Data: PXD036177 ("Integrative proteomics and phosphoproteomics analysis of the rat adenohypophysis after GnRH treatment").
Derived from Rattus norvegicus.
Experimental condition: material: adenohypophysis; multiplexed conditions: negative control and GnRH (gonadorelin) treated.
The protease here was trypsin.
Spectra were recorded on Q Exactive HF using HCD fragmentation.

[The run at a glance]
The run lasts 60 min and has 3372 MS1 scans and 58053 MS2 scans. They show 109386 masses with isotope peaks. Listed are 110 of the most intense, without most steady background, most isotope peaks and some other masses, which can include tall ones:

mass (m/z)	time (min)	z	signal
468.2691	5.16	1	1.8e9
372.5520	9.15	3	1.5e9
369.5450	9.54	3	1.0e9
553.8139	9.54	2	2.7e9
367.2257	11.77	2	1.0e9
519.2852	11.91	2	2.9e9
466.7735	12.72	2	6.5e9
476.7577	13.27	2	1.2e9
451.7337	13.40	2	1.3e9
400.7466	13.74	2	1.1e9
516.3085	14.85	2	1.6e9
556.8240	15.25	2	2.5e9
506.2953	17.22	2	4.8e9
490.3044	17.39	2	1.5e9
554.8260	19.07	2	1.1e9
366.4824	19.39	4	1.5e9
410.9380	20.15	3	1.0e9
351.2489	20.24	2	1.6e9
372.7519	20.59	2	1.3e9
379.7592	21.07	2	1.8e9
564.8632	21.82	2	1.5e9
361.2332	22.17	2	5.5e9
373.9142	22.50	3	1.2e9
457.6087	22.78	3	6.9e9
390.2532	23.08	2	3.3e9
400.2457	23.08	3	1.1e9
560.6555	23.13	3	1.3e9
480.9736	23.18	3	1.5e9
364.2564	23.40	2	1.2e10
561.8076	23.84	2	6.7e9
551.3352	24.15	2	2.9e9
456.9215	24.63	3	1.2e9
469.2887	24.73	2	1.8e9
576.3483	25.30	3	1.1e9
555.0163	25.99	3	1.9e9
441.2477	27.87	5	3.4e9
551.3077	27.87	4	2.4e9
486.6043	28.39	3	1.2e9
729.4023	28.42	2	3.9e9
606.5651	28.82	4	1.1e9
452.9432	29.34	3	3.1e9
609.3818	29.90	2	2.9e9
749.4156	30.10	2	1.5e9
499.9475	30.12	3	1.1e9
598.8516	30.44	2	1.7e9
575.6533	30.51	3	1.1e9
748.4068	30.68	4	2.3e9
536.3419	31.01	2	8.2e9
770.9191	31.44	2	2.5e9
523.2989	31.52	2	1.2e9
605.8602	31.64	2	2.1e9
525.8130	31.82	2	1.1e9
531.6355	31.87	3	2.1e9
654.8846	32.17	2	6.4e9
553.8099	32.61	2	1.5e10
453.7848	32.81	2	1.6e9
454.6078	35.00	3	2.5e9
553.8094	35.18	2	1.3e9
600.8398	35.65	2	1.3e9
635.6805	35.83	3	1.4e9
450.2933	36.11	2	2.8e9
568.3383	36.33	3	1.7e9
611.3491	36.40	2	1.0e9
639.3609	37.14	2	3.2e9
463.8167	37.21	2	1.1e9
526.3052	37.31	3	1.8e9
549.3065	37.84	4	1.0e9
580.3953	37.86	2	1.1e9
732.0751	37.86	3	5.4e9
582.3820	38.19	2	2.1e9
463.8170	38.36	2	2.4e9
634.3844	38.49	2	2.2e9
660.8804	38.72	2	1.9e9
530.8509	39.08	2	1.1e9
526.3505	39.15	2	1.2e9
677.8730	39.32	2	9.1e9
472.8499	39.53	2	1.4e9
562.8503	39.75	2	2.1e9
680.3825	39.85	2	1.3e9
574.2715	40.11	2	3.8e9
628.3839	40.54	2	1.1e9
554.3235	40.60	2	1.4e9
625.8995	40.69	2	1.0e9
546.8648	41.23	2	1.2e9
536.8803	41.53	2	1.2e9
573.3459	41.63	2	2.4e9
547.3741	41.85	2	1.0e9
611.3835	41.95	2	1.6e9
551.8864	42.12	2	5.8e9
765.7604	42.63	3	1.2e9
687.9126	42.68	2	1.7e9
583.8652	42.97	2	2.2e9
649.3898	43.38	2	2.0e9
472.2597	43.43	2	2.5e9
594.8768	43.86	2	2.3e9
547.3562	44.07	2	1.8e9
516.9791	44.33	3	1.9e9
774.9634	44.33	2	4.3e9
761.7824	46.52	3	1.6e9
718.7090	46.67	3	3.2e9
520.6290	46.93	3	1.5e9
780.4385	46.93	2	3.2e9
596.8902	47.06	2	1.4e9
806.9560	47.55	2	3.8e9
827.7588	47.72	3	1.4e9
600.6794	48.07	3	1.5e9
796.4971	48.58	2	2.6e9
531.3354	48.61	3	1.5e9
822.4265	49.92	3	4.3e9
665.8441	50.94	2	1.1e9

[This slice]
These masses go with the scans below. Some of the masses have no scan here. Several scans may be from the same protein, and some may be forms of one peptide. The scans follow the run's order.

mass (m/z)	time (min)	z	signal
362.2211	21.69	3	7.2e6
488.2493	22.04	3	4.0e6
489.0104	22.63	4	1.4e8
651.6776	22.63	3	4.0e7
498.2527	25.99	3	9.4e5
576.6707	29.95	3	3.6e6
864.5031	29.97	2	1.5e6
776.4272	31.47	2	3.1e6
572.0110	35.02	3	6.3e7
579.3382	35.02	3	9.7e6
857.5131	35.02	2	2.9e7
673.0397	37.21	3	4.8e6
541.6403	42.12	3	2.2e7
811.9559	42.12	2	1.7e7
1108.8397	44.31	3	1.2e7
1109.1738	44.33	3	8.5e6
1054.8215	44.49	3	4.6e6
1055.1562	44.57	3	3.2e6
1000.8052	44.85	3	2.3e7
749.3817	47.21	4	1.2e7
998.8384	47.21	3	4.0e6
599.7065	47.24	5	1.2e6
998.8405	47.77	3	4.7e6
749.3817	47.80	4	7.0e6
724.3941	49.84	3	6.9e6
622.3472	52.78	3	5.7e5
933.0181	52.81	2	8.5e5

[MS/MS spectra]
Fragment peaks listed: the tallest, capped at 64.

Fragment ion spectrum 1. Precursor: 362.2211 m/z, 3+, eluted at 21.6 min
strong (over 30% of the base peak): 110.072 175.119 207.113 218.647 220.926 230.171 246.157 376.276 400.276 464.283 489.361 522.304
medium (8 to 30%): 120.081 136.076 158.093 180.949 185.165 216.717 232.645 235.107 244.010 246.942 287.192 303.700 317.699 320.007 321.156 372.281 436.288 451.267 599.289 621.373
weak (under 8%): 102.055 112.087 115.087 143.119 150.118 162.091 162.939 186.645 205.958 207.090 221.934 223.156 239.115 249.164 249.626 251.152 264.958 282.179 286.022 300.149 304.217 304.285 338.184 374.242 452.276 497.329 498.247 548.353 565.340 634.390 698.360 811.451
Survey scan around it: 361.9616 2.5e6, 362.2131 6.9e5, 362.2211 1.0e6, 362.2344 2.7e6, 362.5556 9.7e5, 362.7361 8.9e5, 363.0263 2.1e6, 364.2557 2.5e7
Hits:
1) (tmt)-PHVALYR, probability 0.95
From: Hypoxia up-regulated protein 1 (Hyou1, Q63617)
Peak assignments:
110.072,H immonium
112.087,R-NH3 immonium
136.076,Y immonium
158.093,y1-NH3+
175.119,y1+
230.171,tag ion
232.645,b2++
282.179,b3++
317.699,b4++
321.156,y2-NH3+
338.184,y2+
374.242,b5++
436.288,a2+
451.267,y3+
464.283,b2+
522.304,y4+
621.373,y5+
634.390,b4+

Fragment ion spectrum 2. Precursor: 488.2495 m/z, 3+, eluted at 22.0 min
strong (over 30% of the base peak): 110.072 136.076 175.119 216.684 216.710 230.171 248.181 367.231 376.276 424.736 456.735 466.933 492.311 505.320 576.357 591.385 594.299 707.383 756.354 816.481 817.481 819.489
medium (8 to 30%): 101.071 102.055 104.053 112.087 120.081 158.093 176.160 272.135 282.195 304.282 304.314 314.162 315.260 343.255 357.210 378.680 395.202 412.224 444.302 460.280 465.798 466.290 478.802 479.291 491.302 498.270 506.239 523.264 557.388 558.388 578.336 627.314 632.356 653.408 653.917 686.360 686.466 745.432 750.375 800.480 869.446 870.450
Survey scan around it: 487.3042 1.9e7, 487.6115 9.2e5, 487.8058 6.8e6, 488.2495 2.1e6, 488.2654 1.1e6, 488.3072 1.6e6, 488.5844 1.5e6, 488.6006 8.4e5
Hits:
1) (tmt)-HMEELAQGYR, probability 0.99
From: DNA-directed RNA polymerase subunit beta (Polr3b, A0ABK0L8N3)
Peak assignments:
101.071,Q immonium
102.055,E immonium
104.053,M immonium
110.072,H immonium
112.087,R-NH3 immonium
136.076,Y immonium
158.093,y1-NH3+
175.119,y1+
230.171,tag ion
314.162,b3++
367.231,b1+
378.680,b4++
395.202,y3+
498.270,b2+
506.239,y4-NH3+
523.264,y4+
594.299,y5+
627.314,b3+
707.383,y6+
756.354,b4+
869.446,b5+

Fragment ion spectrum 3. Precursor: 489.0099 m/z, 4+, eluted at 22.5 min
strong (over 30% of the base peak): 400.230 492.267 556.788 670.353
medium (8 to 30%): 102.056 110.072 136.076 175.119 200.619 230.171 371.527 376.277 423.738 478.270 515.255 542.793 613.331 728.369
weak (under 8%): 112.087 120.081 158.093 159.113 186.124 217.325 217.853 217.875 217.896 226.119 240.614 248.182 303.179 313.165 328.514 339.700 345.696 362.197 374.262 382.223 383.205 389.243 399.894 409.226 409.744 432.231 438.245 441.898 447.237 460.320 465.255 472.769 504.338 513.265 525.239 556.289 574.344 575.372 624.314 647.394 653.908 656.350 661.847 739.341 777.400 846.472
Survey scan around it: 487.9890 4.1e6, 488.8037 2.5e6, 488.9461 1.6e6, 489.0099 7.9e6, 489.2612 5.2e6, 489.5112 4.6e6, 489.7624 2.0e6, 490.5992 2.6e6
Hits:
1) (tmt)-SRFPEHELNVDPQR, probability 0.99
From: Hypoxia up-regulated protein 1 (Hyou1, Q63617)
Peak assignments:
102.056,E immonium
110.072,H immonium
112.087,R-NH3 immonium
120.081,F immonium
158.093,y1-NH3+
175.119,y1+
200.619,y3++
226.119,PQ internal
230.171,tag ion
303.179,y2+
328.514,b6+++
371.527,b7+++
382.223,y3-H2O+
383.205,y3-NH3+
400.230,y3+
409.226,b8+++
423.738,b5++
447.237,b9+++
492.267,b6++
515.255,y4+
556.788,b7++
613.331,b8++
670.353,b9++
728.369,y6+
777.400,b11++
846.472,b5+

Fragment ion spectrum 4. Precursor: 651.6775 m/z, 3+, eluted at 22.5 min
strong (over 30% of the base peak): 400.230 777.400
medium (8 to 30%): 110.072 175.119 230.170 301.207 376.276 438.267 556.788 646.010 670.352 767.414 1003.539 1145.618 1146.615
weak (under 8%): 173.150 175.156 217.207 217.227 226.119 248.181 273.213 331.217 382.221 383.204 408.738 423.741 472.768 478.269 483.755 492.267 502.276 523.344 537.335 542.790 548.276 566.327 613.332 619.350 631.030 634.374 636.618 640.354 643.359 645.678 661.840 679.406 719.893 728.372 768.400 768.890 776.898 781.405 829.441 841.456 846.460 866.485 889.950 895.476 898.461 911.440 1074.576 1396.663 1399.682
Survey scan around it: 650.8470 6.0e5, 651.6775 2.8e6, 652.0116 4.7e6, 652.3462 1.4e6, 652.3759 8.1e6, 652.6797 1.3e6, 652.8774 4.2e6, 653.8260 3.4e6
The same neutral mass as scan 3, at another charge and at about the same time. Shared peaks include scan 3's b6++, b7++, b8++, b9++, b11++, y1+, y3+ and y6+.
Hits:
1) (tmt)-SRFPEHELNVDPQR, probability 0.99
From: Hypoxia up-regulated protein 1 (Hyou1, Q63617)
Peak assignments:
110.072,H immonium
175.119,y1+
226.119,PQ internal
230.170,tag ion
382.221,y3-H2O+
383.204,y3-NH3+
400.230,y3+
423.741,b5++
483.755,b6-NH3++
492.267,b6++
548.276,b7-NH3++
556.788,b7++
613.332,b8++
645.678,prec-H2O+++
646.010,prec-NH3+++
661.840,b9-NH3++
670.352,b9++
719.893,b10++
728.372,y6+
768.400,b11-H2O++
768.890,b11-NH3++
777.400,b11++
829.441,b5-NH3+
841.456,y7+
846.460,b5+
889.950,b13++

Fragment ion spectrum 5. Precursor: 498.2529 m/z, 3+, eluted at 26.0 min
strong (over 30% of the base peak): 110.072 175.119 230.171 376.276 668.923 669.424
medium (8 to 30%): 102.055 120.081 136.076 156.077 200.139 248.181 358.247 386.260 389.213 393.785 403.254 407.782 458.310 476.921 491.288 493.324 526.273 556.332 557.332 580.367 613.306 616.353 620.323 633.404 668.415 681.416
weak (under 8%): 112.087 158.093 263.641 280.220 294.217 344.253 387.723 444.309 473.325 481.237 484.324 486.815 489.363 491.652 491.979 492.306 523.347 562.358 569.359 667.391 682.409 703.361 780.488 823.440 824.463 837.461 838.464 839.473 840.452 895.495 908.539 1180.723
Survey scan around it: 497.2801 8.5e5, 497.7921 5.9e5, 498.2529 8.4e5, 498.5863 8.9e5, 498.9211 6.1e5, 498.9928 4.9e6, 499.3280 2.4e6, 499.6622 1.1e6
Hits:
1) (tmt)-NFEM(ox)LSHVDR, probability 0.99
From: Zinc finger MYM-type containing 3 (Zmym3, A0A8I6A895)
Peak assignments:
102.055,E immonium
110.072,H immonium
112.087,R-NH3 immonium
120.081,F immonium
158.093,y1-NH3+
175.119,y1+
230.171,tag ion
263.641,y4++
389.213,y3+
476.921,prec-CH4SO+++
491.288,b2+
526.273,y4+
613.306,y5+
620.323,b3+
703.361,b4-CH4SO+

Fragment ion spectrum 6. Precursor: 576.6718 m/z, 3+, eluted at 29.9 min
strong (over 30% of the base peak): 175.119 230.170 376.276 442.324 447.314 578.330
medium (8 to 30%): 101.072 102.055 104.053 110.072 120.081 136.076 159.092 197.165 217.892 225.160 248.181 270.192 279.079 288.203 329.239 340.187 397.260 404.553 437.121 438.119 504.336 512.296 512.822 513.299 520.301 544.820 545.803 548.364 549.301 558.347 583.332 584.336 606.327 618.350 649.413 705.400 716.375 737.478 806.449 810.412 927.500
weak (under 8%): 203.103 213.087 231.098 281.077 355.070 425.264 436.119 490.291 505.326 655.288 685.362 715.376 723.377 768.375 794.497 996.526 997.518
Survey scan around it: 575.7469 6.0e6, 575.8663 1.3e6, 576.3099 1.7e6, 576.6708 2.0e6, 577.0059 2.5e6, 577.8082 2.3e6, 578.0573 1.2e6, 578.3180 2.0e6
Hits:
1) (tmt)-VIPPTGQTEEAK(tmt), probability 0.99
From: Hypoxia up-regulated protein 1 (Hyou1, Q63617)
Peak assignments:
101.072,Q immonium
102.055,E immonium
230.170,tag ion
329.239,b1+
376.276,y1+
442.324,b2+
447.314,y2+
558.347,y3-H2O+
705.400,y4+
737.478,b5+
794.497,b6+
806.449,y5+

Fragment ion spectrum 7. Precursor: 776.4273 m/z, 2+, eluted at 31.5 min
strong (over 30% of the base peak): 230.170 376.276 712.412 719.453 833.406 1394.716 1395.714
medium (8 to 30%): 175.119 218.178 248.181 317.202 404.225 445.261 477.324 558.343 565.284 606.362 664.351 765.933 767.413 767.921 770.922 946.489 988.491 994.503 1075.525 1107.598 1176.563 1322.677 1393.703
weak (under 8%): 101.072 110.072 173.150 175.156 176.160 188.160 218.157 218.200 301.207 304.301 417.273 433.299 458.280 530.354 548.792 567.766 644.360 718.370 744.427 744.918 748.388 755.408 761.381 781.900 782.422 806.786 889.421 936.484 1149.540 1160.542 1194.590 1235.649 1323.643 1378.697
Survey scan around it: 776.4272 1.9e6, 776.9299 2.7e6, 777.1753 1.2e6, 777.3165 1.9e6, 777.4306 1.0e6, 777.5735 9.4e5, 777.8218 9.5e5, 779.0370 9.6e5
Hits:
1) (tmt)-SQLC(cam)DLETK(tmt), probability 0.99
From: DNA (cytosine-5)-methyltransferase 1 (Dnmt1, Q9Z330)
Peak assignments:
101.072,Q immonium
230.170,tag ion
317.202,b1+
376.276,y1+
417.273,a2+
445.261,b2+
477.324,y2+
530.354,a3+
558.343,b3+
606.362,y3+
718.370,b4+
719.453,y4+
767.413,prec-H2O++
767.921,prec-NH3++
833.406,b5+
946.489,b6+
994.503,y6+
1075.525,b7+
1107.598,y7+
1176.563,b8+
1235.649,y8+
Probable co-eluting peptide: (tmt)-YGDVPC(cam)LDQTR, 2+, precursor 776.89. Ions: y1+ 175.119, y3+ 404.225, b3+ 565.284, b4+ 664.351, y7+ 889.421, y8+ 988.491, b8+ 1149.540, y10+ 1160.542

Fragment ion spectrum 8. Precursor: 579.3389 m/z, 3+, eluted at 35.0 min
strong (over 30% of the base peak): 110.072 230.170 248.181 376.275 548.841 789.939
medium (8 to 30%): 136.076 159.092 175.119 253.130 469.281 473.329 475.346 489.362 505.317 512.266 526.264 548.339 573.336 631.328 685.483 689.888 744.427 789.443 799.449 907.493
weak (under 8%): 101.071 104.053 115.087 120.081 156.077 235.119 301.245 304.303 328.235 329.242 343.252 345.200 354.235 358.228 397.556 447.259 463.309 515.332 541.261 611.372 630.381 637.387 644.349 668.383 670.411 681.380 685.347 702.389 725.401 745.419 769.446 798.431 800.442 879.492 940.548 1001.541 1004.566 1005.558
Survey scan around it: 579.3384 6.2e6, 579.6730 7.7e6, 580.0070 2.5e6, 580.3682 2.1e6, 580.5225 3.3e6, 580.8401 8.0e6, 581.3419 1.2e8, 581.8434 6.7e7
Hits:
1) (tmt)-QLQAETEPIVK(tmt) and a sodium ion in place of a proton (+21.982 Da), position not fixed by the fragments, probability 0.90
From: Eukaryotic translation initiation factor 3 subunit E (Eif3e, Q641X8)
Peak assignments:
101.071,Q immonium
230.170,tag ion
358.228,b1+
376.275,y1+
469.281,y6++
475.346,y2+
573.336,prec-H2O+++
670.411,b4+
681.380,y10-NH3++
685.483,y4+
689.888,y10++
799.449,b5+

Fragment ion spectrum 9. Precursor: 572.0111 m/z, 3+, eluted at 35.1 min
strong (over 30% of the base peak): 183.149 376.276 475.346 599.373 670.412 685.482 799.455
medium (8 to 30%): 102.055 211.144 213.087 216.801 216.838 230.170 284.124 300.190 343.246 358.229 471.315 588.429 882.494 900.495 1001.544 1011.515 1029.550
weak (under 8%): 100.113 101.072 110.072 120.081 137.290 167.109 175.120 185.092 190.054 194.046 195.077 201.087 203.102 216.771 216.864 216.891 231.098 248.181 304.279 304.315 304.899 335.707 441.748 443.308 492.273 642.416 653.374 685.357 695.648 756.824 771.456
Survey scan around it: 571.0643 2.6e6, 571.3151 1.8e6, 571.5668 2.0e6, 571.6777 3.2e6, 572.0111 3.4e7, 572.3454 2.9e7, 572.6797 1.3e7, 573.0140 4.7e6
Relative to scan 8, this peptide measures about 21.98 Da lighter. Shared peaks include that scan's b1+, b4+, b5+, y1+, y2+ and y4+.
Hits:
1) (tmt)-QLQAETEPIVK(tmt), probability 0.99
From: Eukaryotic translation initiation factor 3 subunit E (Eif3e, Q641X8)
Peak assignments:
101.072,Q immonium
102.055,E immonium
183.149,PI-CO internal
201.087,AE internal
203.102,ET-CO internal
211.144,PI internal
213.087,ET-H2O internal
230.170,tag ion
231.098,ET internal
343.246,y4++
358.229,b1+
376.276,y1+
471.315,b2+
475.346,y2+
588.429,y3+
599.373,b3+
642.416,a4+
670.412,b4+
685.482,y4+
771.456,a5+
799.455,b5+
882.494,b6-H2O+
900.495,b6+
1001.544,a7+
1029.550,b7+

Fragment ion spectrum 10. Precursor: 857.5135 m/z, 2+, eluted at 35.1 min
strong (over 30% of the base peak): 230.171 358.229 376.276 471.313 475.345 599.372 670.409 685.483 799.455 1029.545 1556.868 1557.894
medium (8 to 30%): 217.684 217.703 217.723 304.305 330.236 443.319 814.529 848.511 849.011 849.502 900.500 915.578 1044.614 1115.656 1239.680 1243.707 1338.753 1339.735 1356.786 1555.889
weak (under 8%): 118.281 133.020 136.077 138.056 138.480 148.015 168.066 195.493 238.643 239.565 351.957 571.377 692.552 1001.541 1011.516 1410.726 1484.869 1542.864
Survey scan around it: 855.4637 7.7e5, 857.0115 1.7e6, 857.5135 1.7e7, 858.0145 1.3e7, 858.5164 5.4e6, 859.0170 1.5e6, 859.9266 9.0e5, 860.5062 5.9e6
The same neutral mass as scan 9, at another charge and at about the same time. Recurring here: scan 9's b3+, b4+, b5+, b6+, b7+, y1+, y2+ and y4+.
Hits:
1) (tmt)-QLQAETEPIVK(tmt), probability 0.99
From: Eukaryotic translation initiation factor 3 subunit E (Eif3e, Q641X8)
Peak assignments:
230.171,tag ion
330.236,a1+
358.229,b1+
376.276,y1+
443.319,a2+
471.313,b2+
475.345,y2+
571.377,a3+
599.372,b3+
670.409,b4+
685.483,y4+
799.455,b5+
814.529,y5+
848.511,prec-H2O++
849.011,prec-H2O++ iso1
900.500,b6+
915.578,y6+
1001.541,a7+
1029.545,b7+
1044.614,y7+
1115.656,y8+
1239.680,b9+
1243.707,y9+
1338.753,b10+
1356.786,y10+

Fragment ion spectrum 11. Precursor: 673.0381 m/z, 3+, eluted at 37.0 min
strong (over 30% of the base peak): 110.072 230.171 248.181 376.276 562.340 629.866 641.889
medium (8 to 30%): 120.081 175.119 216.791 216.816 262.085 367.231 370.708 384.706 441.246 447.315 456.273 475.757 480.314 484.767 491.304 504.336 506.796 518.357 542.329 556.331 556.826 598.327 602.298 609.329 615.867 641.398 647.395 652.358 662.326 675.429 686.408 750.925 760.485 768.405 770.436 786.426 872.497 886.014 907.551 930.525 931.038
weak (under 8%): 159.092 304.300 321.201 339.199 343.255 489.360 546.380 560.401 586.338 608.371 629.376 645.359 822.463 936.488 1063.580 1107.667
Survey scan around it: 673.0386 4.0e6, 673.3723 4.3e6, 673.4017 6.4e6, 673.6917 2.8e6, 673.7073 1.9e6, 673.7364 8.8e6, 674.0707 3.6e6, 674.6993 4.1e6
Hits:
1) (tmt)-IHQC(cam)ISINM(ox)LADK(tmt), probability 0.99
From: Eukaryotic translation initiation factor 3 subunit E (Eif3e, Q641X8)
Peak assignments:
110.072,H immonium
230.171,tag ion
343.255,b1+
376.276,y1+
384.706,b4++
441.246,b5++
475.757,b6-H2O++
480.314,b2+
484.767,b6++
491.304,y2+
562.340,y3+
598.327,b8++
608.371,b3+
675.429,y4+
768.405,b4+
822.463,y5+

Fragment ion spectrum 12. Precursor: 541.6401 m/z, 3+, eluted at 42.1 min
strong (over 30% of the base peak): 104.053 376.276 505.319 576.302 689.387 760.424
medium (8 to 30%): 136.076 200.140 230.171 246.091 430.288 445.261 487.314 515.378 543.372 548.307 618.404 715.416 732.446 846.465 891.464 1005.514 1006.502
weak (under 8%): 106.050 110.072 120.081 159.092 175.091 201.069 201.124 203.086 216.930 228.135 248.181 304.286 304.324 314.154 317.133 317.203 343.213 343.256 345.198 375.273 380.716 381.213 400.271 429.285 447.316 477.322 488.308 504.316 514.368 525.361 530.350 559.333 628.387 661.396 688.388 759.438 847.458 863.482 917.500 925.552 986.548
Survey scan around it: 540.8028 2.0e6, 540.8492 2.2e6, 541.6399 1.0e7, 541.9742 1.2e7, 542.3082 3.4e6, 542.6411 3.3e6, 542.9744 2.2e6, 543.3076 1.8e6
Hits:
1) (tmt)-SQMLAMNIEK(tmt), probability 0.99
From: Eukaryotic translation initiation factor 3 subunit E (Eif3e, Q641X8)
Peak assignments:
104.053,M immonium
175.091,AM-CO internal
200.140,NI-CO internal
203.086,AM internal
228.135,NI internal
230.171,tag ion
246.091,MN internal
317.203,b1+
376.276,y1+
445.261,b2+
505.319,y2+
548.307,a3+
576.302,b3+
618.404,y3+
661.396,a4+
689.387,b4+
715.416,y4-NH3+
732.446,y4+
760.424,b5+
846.465,y5-NH3+
863.482,y5+
891.464,b6+
917.500,y6-NH3+
1005.514,b7+

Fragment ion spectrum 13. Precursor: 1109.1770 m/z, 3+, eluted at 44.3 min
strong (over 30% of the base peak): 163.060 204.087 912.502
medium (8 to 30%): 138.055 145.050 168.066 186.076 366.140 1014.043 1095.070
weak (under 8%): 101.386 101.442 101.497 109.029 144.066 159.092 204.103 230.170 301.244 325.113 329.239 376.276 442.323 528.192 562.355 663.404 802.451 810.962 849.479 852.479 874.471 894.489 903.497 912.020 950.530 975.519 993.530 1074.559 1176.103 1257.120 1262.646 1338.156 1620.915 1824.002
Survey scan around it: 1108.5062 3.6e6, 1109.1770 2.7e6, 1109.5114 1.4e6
Hits:
1) (tmt)-VIN(HexNAc2Hex8)DTWTWK(tmt) picked at isotope +2, probability 0.90
From: Hypoxia up-regulated protein 1 (Hyou1, Q63617)
Peak assignments:
138.055,HexNAc fragment
144.066,HexNAc fragment
159.092,W immonium
168.066,HexNAc-2H2O
186.076,HexNAc-H2O
204.087,HexNAc
230.170,tag ion
301.244,a1+
329.239,b1+
366.140,HexHexNAc
376.276,y1+
442.323,b2+
528.192,Hex2HexNAc
562.355,y2+
663.404,y3+
810.962,Y0++
849.479,y4+
912.502,Y1++
950.530,y5+
1014.043,Y2++
1095.070,Y3++
1176.103,Y4++
1257.120,Y5++
1620.915,Y0+
1824.002,Y1+

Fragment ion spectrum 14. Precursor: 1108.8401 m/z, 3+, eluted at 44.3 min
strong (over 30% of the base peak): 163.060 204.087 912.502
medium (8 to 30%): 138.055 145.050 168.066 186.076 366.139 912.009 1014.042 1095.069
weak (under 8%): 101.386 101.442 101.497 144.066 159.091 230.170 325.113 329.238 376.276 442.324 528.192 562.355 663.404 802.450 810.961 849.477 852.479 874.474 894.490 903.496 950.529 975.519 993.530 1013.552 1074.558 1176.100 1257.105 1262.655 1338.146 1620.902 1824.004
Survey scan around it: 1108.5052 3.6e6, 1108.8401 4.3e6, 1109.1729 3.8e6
Hits:
1) (tmt)-VIN(HexNAc2Hex8)DTWTWK(tmt) picked at isotope +1, probability 0.90
From: Hypoxia up-regulated protein 1 (Hyou1, Q63617)
Peak assignments:
138.055,HexNAc fragment
144.066,HexNAc fragment
159.091,W immonium
168.066,HexNAc-2H2O
186.076,HexNAc-H2O
204.087,HexNAc
230.170,tag ion
329.238,b1+
366.139,HexHexNAc
376.276,y1+
442.324,b2+
528.192,Hex2HexNAc
562.355,y2+
663.404,y3+
810.961,Y0++
849.477,y4+
912.502,Y1++
950.529,y5+
1014.042,Y2++
1095.069,Y3++
1176.100,Y4++
1620.902,Y0+
1824.004,Y1+

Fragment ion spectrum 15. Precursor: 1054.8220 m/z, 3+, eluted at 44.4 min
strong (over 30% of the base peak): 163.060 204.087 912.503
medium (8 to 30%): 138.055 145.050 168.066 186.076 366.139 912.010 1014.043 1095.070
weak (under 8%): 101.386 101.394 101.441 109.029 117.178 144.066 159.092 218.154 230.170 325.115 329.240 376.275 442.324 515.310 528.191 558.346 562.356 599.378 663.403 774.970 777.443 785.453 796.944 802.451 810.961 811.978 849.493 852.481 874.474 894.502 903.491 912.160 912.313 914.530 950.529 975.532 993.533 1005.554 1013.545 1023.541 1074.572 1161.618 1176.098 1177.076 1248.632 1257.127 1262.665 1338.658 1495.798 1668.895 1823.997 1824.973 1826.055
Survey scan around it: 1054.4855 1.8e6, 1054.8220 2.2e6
Hits:
1) (tmt)-VIN(HexNAc2Hex7)DTWTWK(tmt) picked at isotope +1, probability 0.90
From: Hypoxia up-regulated protein 1 (Hyou1, Q63617)
Peak assignments:
138.055,HexNAc fragment
144.066,HexNAc fragment
159.092,W immonium
168.066,HexNAc-2H2O
186.076,HexNAc-H2O
204.087,HexNAc
230.170,tag ion
329.240,b1+
366.139,HexHexNAc
376.275,y1+
442.324,b2+
528.191,Hex2HexNAc
562.356,y2+
663.403,y3+
810.961,Y0++
849.493,y4+
912.503,Y1++
950.529,y5+
1014.043,Y2++
1095.070,Y3++
1176.098,Y4++
1257.127,Y5++
1823.997,Y1+

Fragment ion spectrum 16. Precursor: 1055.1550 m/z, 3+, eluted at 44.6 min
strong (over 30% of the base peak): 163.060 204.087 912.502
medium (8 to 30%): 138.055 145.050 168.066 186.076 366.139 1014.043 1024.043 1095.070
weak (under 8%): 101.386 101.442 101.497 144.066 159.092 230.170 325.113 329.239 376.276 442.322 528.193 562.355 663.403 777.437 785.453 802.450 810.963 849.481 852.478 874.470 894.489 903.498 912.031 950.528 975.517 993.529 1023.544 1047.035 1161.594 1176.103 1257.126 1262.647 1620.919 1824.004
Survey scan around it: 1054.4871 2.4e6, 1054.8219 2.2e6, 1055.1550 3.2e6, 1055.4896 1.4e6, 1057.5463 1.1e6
Hits:
1) (tmt)-VIN(HexNAc2Hex7)DTWTWK(tmt) picked at isotope +2, probability 0.90
From: Hypoxia up-regulated protein 1 (Hyou1, Q63617)
Peak assignments:
138.055,HexNAc fragment
144.066,HexNAc fragment
159.092,W immonium
168.066,HexNAc-2H2O
186.076,HexNAc-H2O
204.087,HexNAc
230.170,tag ion
329.239,b1+
366.139,HexHexNAc
376.276,y1+
442.322,b2+
528.193,Hex2HexNAc
562.355,y2+
663.403,y3+
810.963,Y0++
849.481,y4+
912.502,Y1++
950.528,y5+
1014.043,Y2++
1095.070,Y3++
1161.594,y7-H2O+
1176.103,Y4++
1257.126,Y5++
1620.919,Y0+
1824.004,Y1+

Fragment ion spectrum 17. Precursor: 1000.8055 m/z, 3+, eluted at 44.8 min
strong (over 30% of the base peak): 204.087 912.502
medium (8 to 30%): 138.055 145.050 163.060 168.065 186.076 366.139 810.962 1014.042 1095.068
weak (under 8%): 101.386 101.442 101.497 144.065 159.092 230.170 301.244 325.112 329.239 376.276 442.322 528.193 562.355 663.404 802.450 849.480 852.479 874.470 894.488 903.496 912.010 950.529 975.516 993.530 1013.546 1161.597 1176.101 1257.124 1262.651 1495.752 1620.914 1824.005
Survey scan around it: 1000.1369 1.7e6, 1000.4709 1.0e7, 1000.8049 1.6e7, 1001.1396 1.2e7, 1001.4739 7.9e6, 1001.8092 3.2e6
Hits:
1) (tmt)-VIN(HexNAc2Hex6)DTWTWK(tmt) picked at isotope +1, probability 0.90
From: Hypoxia up-regulated protein 1 (Hyou1, Q63617)
Peak assignments:
138.055,HexNAc fragment
144.065,HexNAc fragment
159.092,W immonium
168.065,HexNAc-2H2O
186.076,HexNAc-H2O
204.087,HexNAc
230.170,tag ion
301.244,a1+
329.239,b1+
366.139,HexHexNAc
376.276,y1+
442.322,b2+
528.193,Hex2HexNAc
562.355,y2+
663.404,y3+
810.962,Y0++
849.480,y4+
912.502,Y1++
950.529,y5+
1014.042,Y2++
1095.068,Y3++
1161.597,y7-H2O+
1176.101,Y4++
1257.124,Y5++
1620.914,Y0+
1824.005,Y1+

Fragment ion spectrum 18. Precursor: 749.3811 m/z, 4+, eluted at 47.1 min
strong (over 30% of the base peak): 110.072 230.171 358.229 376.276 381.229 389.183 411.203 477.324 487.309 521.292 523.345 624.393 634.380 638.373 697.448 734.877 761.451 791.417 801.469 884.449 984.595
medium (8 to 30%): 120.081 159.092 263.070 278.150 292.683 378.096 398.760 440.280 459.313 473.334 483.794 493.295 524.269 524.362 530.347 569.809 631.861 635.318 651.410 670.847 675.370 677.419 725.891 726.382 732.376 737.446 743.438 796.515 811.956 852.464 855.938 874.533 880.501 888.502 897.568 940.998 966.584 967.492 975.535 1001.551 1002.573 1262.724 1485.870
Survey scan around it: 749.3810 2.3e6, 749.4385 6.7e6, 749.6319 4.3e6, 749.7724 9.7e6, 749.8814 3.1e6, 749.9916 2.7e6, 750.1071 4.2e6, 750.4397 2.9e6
Hits:
1) (tmt)-TVLSANADHMAQIEGLM(ox)DDVDFK(tmt), probability 0.99
From: Hypoxia up-regulated protein 1 (Hyou1, Q63617)
Peak assignments:
110.072,H immonium
120.081,F immonium
230.171,tag ion
376.276,y1+
378.096,M(ox)DD internal
523.345,y2+
569.809,b9++
638.373,y3+
670.847,b11++
734.877,b12++
737.446,y4+
791.417,b13++
852.464,y5+
855.938,b14++
884.449,b15++
940.998,b16++
967.492,y6+
1001.551,b8+
Probable co-eluting peptide: (tmt)-SGIPIVTSPYQIHFTK(tmt), 3+, precursor 749.44. Ions: y2+ 477.324, b3+ 487.309, y3+ 624.393, b5+ 697.448, y4+ 761.451, b6+ 796.515, y5+ 874.533, b7+ 897.568, b8+ 984.595

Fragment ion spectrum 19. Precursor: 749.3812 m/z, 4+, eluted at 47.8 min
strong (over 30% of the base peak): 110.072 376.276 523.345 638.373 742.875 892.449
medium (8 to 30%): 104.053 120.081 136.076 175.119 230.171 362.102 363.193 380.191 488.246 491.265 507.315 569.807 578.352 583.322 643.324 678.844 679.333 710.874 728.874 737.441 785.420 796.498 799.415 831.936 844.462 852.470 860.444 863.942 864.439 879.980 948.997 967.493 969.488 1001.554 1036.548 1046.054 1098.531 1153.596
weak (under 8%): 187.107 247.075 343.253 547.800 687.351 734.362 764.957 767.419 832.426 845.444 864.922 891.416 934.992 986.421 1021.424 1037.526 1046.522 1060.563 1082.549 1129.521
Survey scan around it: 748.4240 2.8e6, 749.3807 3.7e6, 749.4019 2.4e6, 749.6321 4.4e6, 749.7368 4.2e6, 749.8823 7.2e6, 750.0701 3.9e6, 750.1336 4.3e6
The same precursor as scan 18. A modification may sit on another residue here, which would move the fragments between the two sites. The peaks in common include scan 18's b8+, b9++, y1+, y2+, y3+, y4+, y5+ and y6+.
Hits:
1) (tmt)-TVLSANADHM(ox)AQIEGLMDDVDFK(tmt), probability 0.99
From: Hypoxia up-regulated protein 1 (Hyou1, Q63617)
Peak assignments:
104.053,M immonium
110.072,H immonium
120.081,F immonium
230.171,tag ion
247.075,MD internal
362.102,MDD internal
376.276,y1+
523.345,y2+
569.807,b9++
638.373,y3+
643.324,b10++
678.844,b11++
734.362,b12-NH3++
737.441,y4+
742.875,b12++
799.415,b13++
852.470,y5+
863.942,b14++
864.439,b14++ iso1
892.449,b15++
948.997,b16++
967.493,y6+
1001.554,b8+
1098.531,y7+

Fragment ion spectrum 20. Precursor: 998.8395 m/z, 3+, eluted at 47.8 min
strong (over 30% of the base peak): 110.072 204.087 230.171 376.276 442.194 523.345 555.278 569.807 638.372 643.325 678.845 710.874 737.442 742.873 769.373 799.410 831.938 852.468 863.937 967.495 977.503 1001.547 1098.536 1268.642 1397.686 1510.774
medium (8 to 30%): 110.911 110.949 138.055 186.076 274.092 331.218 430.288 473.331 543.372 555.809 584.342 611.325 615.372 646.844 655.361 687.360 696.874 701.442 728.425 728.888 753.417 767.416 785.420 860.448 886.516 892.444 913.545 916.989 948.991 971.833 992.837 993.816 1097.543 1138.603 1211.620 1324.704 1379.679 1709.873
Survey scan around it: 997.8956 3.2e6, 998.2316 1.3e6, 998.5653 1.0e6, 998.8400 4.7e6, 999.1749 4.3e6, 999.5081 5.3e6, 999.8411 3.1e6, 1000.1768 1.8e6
Same neutral mass as scan 19, at another charge and at about the same time. The peaks in common include scan 19's b16++, y1+, y2+, y3+, y4+, y5+, y6+ and y7+.
Hits:
1) (tmt)-TVLSANADHM(ox)AQIEGLMDDVDFK(tmt), probability 0.99
From: Hypoxia up-regulated protein 1 (Hyou1, Q63617)
Peak assignments:
110.072,H immonium
230.171,tag ion
331.218,b1+
376.276,y1+
430.288,b2+
523.345,y2+
543.372,b3+
569.807,b9++
638.372,y3+
643.325,b10++
678.845,b11++
701.442,b5+
737.442,y4+
742.873,b12++
799.410,b13++
852.468,y5+
863.937,b14++
886.516,b7+
892.444,b15++
948.991,b16++
967.495,y6+
977.503,prec-CH4SO+++
992.837,prec-H2O+++
1001.547,b8+
1098.536,y7+
1138.603,b9+
1211.620,y8+
1268.642,y9+
1379.679,y10-H2O+
1397.686,y10+
1510.774,y11+
1709.873,y13+

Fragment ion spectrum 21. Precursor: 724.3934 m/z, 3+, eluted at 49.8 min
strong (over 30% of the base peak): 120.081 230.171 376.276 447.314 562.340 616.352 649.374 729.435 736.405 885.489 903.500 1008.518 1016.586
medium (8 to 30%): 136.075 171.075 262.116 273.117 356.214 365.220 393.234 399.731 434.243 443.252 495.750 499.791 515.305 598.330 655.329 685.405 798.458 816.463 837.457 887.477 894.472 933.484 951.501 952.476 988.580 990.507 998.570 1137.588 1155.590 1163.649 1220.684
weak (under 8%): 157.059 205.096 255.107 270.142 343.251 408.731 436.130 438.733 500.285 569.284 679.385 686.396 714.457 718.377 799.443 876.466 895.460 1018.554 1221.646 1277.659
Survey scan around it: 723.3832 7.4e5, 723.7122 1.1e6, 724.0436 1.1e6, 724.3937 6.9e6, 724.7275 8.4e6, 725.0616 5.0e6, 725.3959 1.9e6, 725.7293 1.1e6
Hits:
1) (tmt)-LGN(deam)TISSLFGGGTSSDAK(tmt), probability 0.98
From: Hypoxia up-regulated protein 1 (Hyou1, Q63617)
Peak assignments:
120.081,F immonium
205.096,FG internal
230.171,tag ion
343.251,b1+
376.276,y1+
438.733,y7-H2O++
447.314,y2+
495.750,y9-H2O++
515.305,b3+
562.340,y3+
569.284,y10-H2O++
616.352,b4+
649.374,y4+
729.435,b5+
736.405,y5+
798.458,b6-H2O+
799.443,b6-NH3+
816.463,b6+
837.457,y6+
876.466,y7-H2O+
885.489,b7-H2O+
894.472,y7+
903.500,b7+
933.484,y8-H2O+
951.501,y8+
990.507,y9-H2O+
998.570,b8-H2O+
1008.518,y9+
1016.586,b8+
1137.588,y10-H2O+
1155.590,y10+
1163.649,b9+
1220.684,b10+

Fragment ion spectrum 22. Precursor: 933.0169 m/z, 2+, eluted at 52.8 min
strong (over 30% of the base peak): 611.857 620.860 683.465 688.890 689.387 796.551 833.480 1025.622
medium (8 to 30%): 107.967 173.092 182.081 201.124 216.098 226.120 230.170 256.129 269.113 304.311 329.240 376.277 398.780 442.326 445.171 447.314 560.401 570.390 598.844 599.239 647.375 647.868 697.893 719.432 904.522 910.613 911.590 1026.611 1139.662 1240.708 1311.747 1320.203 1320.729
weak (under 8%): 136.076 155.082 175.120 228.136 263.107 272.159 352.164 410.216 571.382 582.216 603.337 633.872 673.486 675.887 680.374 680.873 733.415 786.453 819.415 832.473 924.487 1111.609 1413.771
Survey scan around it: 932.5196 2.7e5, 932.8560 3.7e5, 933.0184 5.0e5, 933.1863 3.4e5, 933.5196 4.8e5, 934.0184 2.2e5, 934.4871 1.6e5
Hits:
1) (tmt)-VLQLINDNTATALSY, probability 0.99
From: Hypoxia up-regulated protein 1 (Hyou1, Q63617)
Peak assignments:
136.076,Y immonium
182.081,y1+
230.170,tag ion
269.113,y2+
272.159,ALS internal
329.240,b1+
442.326,b2+
445.171,NDNT internal
683.465,b4+
796.551,b5+
1025.622,b7+
1139.662,b8+
1240.708,b9+
1311.747,b10+

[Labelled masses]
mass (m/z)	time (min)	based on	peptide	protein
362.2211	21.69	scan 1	(tmt)-PHVALYR	Hyou1
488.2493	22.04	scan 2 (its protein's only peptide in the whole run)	(tmt)-HMEELAQGYR	Polr3b (rests on one peptide)
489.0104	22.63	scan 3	(tmt)-SRFPEHELNVDPQR	Hyou1
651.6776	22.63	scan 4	(tmt)-SRFPEHELNVDPQR	Hyou1
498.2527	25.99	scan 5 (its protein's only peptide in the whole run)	(tmt)-NFEM(ox)LSHVDR	Zmym3 (rests on one peptide)
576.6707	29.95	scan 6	(tmt)-VIPPTGQTEEAK(tmt)	Hyou1
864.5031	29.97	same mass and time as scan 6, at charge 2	(tmt)-VIPPTGQTEEAK(tmt)	Hyou1
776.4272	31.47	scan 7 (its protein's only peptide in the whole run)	(tmt)-SQLC(cam)DLETK(tmt)	Dnmt1 (rests on one peptide)
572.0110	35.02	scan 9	(tmt)-QLQAETEPIVK(tmt)	Eif3e
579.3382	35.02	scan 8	(tmt)-QLQAETEPIVK(tmt), carrying a sodium ion in place of a proton (+21.982 Da) at an undetermined site	Eif3e
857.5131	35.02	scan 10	(tmt)-QLQAETEPIVK(tmt)	Eif3e
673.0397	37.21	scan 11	(tmt)-IHQC(cam)ISINM(ox)LADK(tmt)	Eif3e
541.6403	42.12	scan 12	(tmt)-SQMLAMNIEK(tmt)	Eif3e
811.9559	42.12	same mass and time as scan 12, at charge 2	(tmt)-SQMLAMNIEK(tmt)	Eif3e
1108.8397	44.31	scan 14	(tmt)-VIN(HexNAc2Hex8)DTWTWK(tmt) picked at isotope +1	Hyou1
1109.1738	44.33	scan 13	(tmt)-VIN(HexNAc2Hex8)DTWTWK(tmt) picked at isotope +2	Hyou1
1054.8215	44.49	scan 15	(tmt)-VIN(HexNAc2Hex7)DTWTWK(tmt) picked at isotope +1	Hyou1
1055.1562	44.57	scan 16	(tmt)-VIN(HexNAc2Hex7)DTWTWK(tmt) picked at isotope +2	Hyou1
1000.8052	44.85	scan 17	(tmt)-VIN(HexNAc2Hex6)DTWTWK(tmt) picked at isotope +1	Hyou1
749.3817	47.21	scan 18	(tmt)-TVLSANADHMAQIEGLM(ox)DDVDFK(tmt)	Hyou1
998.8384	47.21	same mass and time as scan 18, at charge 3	(tmt)-TVLSANADHMAQIEGLM(ox)DDVDFK(tmt)	Hyou1
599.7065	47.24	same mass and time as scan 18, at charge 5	(tmt)-TVLSANADHMAQIEGLM(ox)DDVDFK(tmt)	Hyou1
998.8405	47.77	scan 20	(tmt)-TVLSANADHM(ox)AQIEGLMDDVDFK(tmt)	Hyou1
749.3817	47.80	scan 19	(tmt)-TVLSANADHM(ox)AQIEGLMDDVDFK(tmt)	Hyou1
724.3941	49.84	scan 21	(tmt)-LGN(deam)TISSLFGGGTSSDAK(tmt)	Hyou1
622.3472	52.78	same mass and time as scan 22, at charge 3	(tmt)-VLQLINDNTATALSY	Hyou1
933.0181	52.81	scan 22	(tmt)-VLQLINDNTATALSY	Hyou1

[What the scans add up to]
- Scans 1, 3, 4, 6, 13, 14, 15, 16, 17, 18, 19, 20, 21 and 22: 7 peptides of Hypoxia up-regulated protein 1 (Hyou1, Q63617). These scans cover residues 111-131, 199-213, 318-340, 577-594, 860-868 and 941-952 of its 999 residues.
- Scans 8, 9, 10, 11 and 12: 3 peptides of Eukaryotic translation initiation factor 3 subunit E (Eif3e, Q641X8). These scans cover residues 83-93, 347-359 and 415-424 of its 445 residues.